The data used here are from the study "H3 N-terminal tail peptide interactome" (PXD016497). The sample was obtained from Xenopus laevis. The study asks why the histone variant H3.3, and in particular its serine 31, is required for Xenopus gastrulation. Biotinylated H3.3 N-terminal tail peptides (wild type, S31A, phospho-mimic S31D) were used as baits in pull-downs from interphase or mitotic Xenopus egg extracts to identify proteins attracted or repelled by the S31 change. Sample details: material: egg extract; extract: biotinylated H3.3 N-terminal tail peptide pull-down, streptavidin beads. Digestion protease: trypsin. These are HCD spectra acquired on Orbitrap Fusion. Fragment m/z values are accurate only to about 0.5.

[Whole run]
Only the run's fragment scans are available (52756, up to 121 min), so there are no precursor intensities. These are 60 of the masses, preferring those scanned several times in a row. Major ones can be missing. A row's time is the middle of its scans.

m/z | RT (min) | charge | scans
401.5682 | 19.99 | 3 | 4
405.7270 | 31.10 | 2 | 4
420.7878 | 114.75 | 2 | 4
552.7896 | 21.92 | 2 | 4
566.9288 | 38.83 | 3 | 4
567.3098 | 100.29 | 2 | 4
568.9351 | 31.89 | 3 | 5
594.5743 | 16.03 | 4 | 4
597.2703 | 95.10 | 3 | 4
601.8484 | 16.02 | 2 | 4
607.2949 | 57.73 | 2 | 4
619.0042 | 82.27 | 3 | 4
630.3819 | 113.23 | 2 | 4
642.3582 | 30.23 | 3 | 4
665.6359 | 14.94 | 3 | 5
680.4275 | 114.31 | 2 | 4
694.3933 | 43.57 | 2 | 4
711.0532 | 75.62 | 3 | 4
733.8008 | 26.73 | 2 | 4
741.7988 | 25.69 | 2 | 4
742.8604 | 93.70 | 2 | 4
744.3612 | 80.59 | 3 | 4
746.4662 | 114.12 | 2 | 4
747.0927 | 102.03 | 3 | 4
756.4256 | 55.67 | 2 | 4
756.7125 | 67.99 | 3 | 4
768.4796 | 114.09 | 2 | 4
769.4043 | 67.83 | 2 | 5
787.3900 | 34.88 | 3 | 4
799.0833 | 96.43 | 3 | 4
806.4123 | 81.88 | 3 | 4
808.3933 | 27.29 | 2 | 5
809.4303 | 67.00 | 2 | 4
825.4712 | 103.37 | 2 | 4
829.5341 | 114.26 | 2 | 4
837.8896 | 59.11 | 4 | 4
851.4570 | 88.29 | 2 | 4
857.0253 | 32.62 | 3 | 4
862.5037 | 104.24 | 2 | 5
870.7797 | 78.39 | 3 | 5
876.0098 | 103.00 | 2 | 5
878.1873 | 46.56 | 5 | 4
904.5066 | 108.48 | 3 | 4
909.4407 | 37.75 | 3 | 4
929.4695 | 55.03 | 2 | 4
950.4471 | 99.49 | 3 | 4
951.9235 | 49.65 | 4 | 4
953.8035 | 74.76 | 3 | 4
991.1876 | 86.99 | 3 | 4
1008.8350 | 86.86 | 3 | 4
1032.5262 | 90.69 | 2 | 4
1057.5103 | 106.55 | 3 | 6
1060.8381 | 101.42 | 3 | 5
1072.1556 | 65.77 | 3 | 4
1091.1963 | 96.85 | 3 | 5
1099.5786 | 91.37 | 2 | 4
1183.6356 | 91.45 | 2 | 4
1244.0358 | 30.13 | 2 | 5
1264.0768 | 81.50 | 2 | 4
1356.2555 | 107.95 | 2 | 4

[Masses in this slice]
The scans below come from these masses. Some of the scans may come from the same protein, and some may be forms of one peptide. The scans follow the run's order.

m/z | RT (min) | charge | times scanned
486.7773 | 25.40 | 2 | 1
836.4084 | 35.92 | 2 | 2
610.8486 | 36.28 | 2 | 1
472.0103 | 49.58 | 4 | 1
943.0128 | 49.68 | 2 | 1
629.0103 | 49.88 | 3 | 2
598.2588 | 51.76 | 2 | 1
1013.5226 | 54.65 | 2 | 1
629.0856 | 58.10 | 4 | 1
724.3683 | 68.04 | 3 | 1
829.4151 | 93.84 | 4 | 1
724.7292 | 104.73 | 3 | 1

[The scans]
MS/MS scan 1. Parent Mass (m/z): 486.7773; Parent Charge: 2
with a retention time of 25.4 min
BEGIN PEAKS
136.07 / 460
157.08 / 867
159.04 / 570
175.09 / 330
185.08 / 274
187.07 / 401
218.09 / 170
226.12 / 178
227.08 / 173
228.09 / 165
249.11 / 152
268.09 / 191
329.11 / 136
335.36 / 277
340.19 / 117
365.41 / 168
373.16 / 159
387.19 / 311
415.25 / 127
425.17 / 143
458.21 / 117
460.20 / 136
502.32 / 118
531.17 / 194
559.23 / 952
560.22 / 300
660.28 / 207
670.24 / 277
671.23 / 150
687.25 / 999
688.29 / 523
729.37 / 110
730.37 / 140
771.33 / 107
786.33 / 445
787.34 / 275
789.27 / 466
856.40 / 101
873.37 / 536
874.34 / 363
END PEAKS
Putative peptide: VSVQGDLVR (0.99)
Protein: Bifunctional glutamate/proline--tRNA ligase (eprs1.L, A0A8J1KP01)
Interpreted peaks: y1+ = 175.09, y3+ = 387.19, y4+ = 502.32, y5+ = 559.23, y6+ = 687.25, y7+ = 786.33, y8+ = 873.37, b2+ = 187.07, y1-H2O+ = 157.08, y6-NH3+ = 670.24, y8-NH3+ = 856.40, b3-H2O+ = 268.09, a2+ = 159.04, y5+ isotope = 560.22, y6-NH3+ isotope = 671.23, y6+ isotope = 688.29, y7+ isotope = 787.34, y8+ isotope = 874.34

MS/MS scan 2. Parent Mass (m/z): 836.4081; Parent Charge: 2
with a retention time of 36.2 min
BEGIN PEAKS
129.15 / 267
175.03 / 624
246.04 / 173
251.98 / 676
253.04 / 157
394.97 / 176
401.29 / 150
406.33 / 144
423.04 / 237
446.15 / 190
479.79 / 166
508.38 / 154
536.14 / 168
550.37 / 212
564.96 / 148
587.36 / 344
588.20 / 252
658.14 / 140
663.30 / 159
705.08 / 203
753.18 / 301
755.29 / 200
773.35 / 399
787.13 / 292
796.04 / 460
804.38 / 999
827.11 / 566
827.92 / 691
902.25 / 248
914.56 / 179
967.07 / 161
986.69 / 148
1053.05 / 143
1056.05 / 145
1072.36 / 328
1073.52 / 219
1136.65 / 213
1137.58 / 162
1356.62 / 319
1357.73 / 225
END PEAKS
Putative peptide: HNGNISM[Oxidation]DEVISIAR (0.99)
Protein: Large ribosomal subunit protein uL11 (XELAEV_18038198mg, A0A974H791)
Interpreted peaks: y1+ = 175.03, y2+ = 246.04, y4+ = 446.15, y8+ = 902.25, b2+ = 251.98, b4+ = 423.04, b5+ = 536.14, b7-NH3+ = 753.18, a4+ = 394.97, precursor-H2O++ = 827.11

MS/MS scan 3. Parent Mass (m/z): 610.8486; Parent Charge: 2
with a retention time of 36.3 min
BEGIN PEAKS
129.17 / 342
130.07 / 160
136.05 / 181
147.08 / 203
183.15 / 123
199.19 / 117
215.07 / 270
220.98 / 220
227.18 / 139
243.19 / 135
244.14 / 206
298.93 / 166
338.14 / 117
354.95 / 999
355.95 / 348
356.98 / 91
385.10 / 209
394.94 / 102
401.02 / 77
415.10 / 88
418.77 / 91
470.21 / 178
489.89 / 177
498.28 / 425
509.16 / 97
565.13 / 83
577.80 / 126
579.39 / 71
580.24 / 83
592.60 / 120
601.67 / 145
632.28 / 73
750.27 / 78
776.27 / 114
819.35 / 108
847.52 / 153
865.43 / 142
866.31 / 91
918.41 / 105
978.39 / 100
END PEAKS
Putative peptide: ELLDLKAQYK (0.98)
Protein: Bifunctional glutamate/proline--tRNA ligase (eprs1.L, A0A8J1KP01)
Interpreted peaks: y1+ = 147.08, y4+ = 509.16, y6+ = 750.27, y7+ = 865.43, y8+ = 978.39, y8++ = 489.89, b2+ = 243.19, y1-H2O+ = 129.17, y7-H2O+ = 847.52, b3-H2O+ = 338.14, a2+ = 215.07, precursor-H2O++ = 601.67, imm(Y) = 136.05, y7+ isotope = 866.31

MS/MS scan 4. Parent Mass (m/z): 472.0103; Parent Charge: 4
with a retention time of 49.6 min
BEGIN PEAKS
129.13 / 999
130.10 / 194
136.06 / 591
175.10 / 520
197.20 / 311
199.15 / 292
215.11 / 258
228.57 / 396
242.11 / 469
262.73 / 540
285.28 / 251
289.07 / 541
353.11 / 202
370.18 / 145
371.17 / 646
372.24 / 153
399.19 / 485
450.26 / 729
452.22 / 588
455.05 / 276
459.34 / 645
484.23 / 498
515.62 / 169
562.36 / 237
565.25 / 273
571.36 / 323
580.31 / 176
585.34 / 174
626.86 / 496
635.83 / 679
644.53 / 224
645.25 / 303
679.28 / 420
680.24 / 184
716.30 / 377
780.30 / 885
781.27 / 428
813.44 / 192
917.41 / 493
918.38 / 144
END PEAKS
Putative peptide: LKEILEEIHTNLYNR (0.99)
Protein: Bifunctional glutamate/proline--tRNA ligase (eprs1.L, A0A8J1KP01)
Interpreted peaks: y1+ = 175.10, y2+ = 289.07, y3+ = 452.22, y4+ = 565.25, y5+ = 679.28, y6+ = 780.30, y7+ = 917.41, y7++ = 459.34, y8++ = 515.62, y10++ = 645.25, b2+ = 242.11, b3+ = 371.17, b4+ = 484.23, y13-H2O++ = 813.44, b3-H2O+ = 353.11, y9++ or b5-NH3+ = 580.31, imm(Y) = 136.06, b3+ isotope = 372.24, y5+ isotope = 680.24, y6+ isotope = 781.27, y7+ isotope = 918.38

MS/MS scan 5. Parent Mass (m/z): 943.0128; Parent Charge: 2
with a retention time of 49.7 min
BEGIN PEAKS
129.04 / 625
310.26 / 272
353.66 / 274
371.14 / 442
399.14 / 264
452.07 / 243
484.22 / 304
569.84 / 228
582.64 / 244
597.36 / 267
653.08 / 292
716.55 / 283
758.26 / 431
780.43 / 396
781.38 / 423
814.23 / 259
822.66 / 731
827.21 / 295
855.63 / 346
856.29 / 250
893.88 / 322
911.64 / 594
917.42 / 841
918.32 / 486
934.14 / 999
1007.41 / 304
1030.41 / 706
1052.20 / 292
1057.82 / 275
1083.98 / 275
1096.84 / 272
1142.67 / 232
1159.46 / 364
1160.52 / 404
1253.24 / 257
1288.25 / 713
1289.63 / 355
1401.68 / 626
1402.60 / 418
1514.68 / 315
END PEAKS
Same neutral mass as scan 4, at another charge and at about the same time. The peaks in common include scan 4's b3+, b4+, y3+, y6+ and y7+.
Putative peptide: LKEILEEIHTNLYNR (0.99)
Protein: Bifunctional glutamate/proline--tRNA ligase (eprs1.L, A0A8J1KP01)
Interpreted peaks: y3+ = 452.07, y6+ = 780.43, y7+ = 917.42, y8+ = 1030.41, y9+ = 1159.46, y11+ = 1401.68, y12+ = 1514.68, y12++ = 758.26, y13++ = 822.66, b3+ = 371.14, b4+ = 484.22, b5+ = 597.36, precursor-H2O++ = 934.14, y7+ isotope = 918.32, y11+ isotope = 1402.60

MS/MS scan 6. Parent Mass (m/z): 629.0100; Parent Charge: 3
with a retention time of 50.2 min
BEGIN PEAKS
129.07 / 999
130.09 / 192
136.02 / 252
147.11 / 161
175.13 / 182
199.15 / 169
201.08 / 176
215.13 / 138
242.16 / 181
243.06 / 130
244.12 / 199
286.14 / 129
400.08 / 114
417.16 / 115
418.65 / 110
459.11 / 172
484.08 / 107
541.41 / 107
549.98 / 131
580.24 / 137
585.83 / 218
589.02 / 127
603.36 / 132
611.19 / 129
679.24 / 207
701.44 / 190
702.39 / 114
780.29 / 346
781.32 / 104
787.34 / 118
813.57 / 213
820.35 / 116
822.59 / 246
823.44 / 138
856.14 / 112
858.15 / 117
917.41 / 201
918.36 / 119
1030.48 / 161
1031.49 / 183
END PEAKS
The same neutral mass as scan 5, at another charge and at about the same time. Recurring here: that scan's y6+, y7+, y8+ and y13++.
Putative peptide: LKEILEEIHTNLYNR (0.99)
Protein: Bifunctional glutamate/proline--tRNA ligase (eprs1.L, A0A8J1KP01)
Interpreted peaks: y1+ = 175.13, y5+ = 679.24, y6+ = 780.29, y7+ = 917.41, y7++ = 459.11, y8+ = 1030.48, y11++ = 701.44, y13++ = 822.59, b2+ = 242.16, b14++ = 856.14, y13-H2O++ = 813.57, y9++ or b5-NH3+ = 580.24, imm(Y) = 136.02, y6+ isotope = 781.32, y7+ isotope = 918.36

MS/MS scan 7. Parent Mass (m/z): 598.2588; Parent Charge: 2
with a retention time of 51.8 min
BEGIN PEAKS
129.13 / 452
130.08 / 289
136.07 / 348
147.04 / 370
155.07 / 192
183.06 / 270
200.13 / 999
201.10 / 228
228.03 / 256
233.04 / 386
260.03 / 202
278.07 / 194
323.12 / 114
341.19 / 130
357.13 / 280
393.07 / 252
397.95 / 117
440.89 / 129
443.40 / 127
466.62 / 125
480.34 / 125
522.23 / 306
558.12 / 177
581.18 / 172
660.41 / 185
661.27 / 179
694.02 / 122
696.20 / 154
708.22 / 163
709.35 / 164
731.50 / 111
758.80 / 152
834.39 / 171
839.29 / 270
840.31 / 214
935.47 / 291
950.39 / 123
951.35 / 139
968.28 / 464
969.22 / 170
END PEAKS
Putative peptide: NIEMWEDMK (0.99)
Protein: Bifunctional glutamate/proline--tRNA ligase (eprs1.L, A0A8J1KP01)
Interpreted peaks: y1+ = 147.04, y2+ = 278.07, y3+ = 393.07, y4+ = 522.23, y5+ = 708.22, y6+ = 839.29, y7+ = 968.28, b2+ = 228.03, b3+ = 357.13, y1-H2O+ = 129.13, y2-H2O+ = 260.03, a2+ = 200.13, y7+ isotope = 969.22

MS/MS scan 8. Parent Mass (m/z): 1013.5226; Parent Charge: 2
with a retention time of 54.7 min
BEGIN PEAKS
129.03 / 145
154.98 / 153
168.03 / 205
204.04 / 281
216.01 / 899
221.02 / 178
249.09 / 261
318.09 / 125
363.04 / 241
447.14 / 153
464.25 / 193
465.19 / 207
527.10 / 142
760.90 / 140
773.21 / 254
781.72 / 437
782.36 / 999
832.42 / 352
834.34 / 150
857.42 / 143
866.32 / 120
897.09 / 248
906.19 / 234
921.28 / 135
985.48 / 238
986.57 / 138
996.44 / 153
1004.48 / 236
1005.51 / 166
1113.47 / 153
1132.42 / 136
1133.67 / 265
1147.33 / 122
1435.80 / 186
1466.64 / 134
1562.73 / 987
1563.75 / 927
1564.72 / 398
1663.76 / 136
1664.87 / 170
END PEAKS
Putative peptide: SQFTPGYIQFRPINTEK (0.90)
Protein: LOC100101274 protein (cgl.2.L, Q5U4L0)
Interpreted peaks: y7+ = 857.42, y9+ = 1132.42, y13+ = 1562.73, y13++ = 782.36, y14+ = 1663.76, y14++ = 832.42, y15++ = 906.19, b2+ = 216.01, b3+ = 363.04, b4+ = 464.25, y1-H2O+ = 129.03, y15-H2O++ = 897.09, b4-NH3+ = 447.14, y13+ isotope = 1563.75, y14+ isotope = 1664.87

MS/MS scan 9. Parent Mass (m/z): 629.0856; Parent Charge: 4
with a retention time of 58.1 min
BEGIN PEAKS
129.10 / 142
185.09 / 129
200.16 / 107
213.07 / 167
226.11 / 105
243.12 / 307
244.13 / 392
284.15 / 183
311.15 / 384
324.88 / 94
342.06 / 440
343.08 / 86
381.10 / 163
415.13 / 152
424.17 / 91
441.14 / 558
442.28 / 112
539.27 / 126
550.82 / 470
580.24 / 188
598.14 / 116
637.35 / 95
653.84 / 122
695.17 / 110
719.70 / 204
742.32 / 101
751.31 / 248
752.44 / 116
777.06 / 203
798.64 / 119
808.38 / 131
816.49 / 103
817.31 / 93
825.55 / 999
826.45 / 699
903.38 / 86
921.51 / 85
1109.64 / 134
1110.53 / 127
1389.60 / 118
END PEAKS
Putative peptide: NQVVPVNIPDAQEGMLEVAKHPK (0.99)
Protein: a variant or close relative of Bifunctional glutamate/proline--tRNA ligase (eprs1.L, A0A8J1KP01)
Interpreted peaks: y2+ = 244.13, y3+ = 381.10, y5+ = 580.24, y7+ = 808.38, y8+ = 921.51, y10+ = 1109.64, y13++ = 719.70, y14++ = 777.06, y15++ = 825.55, y15+++ = 550.82, b2+ = 243.12, b3+ = 342.06, b4+ = 441.14, b6+ = 637.35, b7+ = 751.31, y1-H2O+ = 129.10, y2-H2O+ = 226.11, y8-H2O+ = 903.38, y15-H2O++ = 816.49, b4-NH3+ = 424.17, b4+ isotope = 442.28, b7+ isotope = 752.44

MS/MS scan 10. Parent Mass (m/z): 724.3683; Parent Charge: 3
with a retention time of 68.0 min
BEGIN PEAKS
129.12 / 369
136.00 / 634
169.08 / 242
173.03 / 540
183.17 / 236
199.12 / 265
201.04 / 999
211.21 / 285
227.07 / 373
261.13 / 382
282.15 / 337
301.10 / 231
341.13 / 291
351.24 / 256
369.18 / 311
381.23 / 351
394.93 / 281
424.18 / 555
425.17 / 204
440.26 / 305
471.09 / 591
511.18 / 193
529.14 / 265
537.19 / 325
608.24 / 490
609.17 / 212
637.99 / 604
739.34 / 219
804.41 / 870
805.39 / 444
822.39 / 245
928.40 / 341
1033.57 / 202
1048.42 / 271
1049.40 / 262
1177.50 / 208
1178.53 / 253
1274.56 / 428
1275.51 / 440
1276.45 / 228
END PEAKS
Putative peptide: AEVSAAPLASPEEDPVALYNK (0.99)
Protein: Bifunctional glutamate/proline--tRNA ligase (eprs1.L, A0A8J1KP01)
Interpreted peaks: y2+ = 261.13, y3+ = 424.18, y4+ = 537.19, y5+ = 608.24, y7+ = 804.41, y9+ = 1048.42, y10+ = 1177.50, y11+ = 1274.56, y11++ = 637.99, y15++ = 822.39, b2+ = 201.04, b6+ = 529.14, b8+ = 739.34, y1-H2O+ = 129.12, b6-H2O+ = 511.18, b10-H2O++ = 440.26, a2+ = 173.03, imm(Y) = 136.00, y3+ isotope = 425.17, y5+ isotope = 609.17, y7+ isotope = 805.39

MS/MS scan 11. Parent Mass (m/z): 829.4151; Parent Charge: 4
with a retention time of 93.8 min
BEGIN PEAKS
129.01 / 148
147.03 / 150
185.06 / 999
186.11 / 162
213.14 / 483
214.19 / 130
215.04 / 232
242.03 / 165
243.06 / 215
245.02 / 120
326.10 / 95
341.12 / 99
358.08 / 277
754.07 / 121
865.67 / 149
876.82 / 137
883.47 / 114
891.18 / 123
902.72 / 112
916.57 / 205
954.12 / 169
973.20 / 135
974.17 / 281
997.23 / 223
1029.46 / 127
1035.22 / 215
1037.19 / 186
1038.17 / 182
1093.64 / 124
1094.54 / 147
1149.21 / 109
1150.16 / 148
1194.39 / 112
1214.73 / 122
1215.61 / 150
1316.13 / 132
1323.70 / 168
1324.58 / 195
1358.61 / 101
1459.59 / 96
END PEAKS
Putative peptide: VILEDVSMLQIKPDQFTYTSDHFDTIMK (0.90)
Protein: Bifunctional glutamate/proline--tRNA ligase (eprs1.L, A0A8J1KP01)
Interpreted peaks: y1+ = 147.03, y9+ = 1093.64, y10+ = 1194.39, y20++ = 1214.73, y22++ = 1323.70, y25+++ = 997.23, y26+++ = 1035.22, b2+ = 213.14, b3+ = 326.10, y1-H2O+ = 129.01, y19-H2O++ = 1149.21, a2+ = 185.06

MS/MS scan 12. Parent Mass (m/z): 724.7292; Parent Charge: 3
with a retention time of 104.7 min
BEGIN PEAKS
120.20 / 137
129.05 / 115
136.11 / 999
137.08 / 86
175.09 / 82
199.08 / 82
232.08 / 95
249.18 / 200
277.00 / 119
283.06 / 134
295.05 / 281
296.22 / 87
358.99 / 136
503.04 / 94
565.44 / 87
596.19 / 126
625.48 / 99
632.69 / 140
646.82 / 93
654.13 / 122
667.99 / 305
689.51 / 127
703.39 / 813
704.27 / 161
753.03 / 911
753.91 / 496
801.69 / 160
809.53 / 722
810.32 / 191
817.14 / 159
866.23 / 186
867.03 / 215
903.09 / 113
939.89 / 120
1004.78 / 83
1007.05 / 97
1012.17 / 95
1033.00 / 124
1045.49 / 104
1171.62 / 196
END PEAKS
Putative peptide: KFNSASREITEAAVLLFYL (0.90)
Protein: LOC100101274 protein (cgl.2.L, Q5U4L0)
Interpreted peaks: y2+ = 295.05, b11++ = 632.69, b12++ = 667.99, b13++ = 703.39, b14++ = 753.03, b15++ = 809.53, b16++ = 866.23, b18-H2O++ = 1012.17, b17++ or y17-H2O++ = 939.89, imm(F) = 120.20, imm(Y) = 136.11

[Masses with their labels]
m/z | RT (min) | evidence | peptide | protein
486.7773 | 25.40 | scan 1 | VSVQGDLVR | eprs1.L
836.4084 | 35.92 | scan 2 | HNGNISM[Oxidation]DEVISIAR | Large ribosomal subunit protein uL11 (A0A974H791)
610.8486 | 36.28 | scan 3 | ELLDLKAQYK | eprs1.L
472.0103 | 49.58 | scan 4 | LKEILEEIHTNLYNR | eprs1.L
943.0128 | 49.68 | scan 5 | LKEILEEIHTNLYNR | eprs1.L
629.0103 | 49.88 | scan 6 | LKEILEEIHTNLYNR | eprs1.L
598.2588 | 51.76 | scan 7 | NIEMWEDMK | eprs1.L
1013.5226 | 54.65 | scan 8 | SQFTPGYIQFRPINTEK | cgl.2.L
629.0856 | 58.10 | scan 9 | NQVVPVNIPDAQEGMLEVAKHPK | a variant or close relative of eprs1.L
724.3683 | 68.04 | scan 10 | AEVSAAPLASPEEDPVALYNK | eprs1.L
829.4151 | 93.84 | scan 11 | VILEDVSMLQIKPDQFTYTSDHFDTIMK | eprs1.L
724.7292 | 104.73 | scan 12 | KFNSASREITEAAVLLFYL | cgl.2.L

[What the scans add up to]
- Scans 1, 3, 4, 5, 6, 7, 9, 10 and 11: 7 peptides of Bifunctional glutamate/proline--tRNA ligase (eprs1.L, A0A8J1KP01) or of its close relatives.
- Scans 8 and 12: 2 peptides of LOC100101274 protein (cgl.2.L, Q5U4L0). These scans cover residues 236-252 and 302-320 of its 320 residues.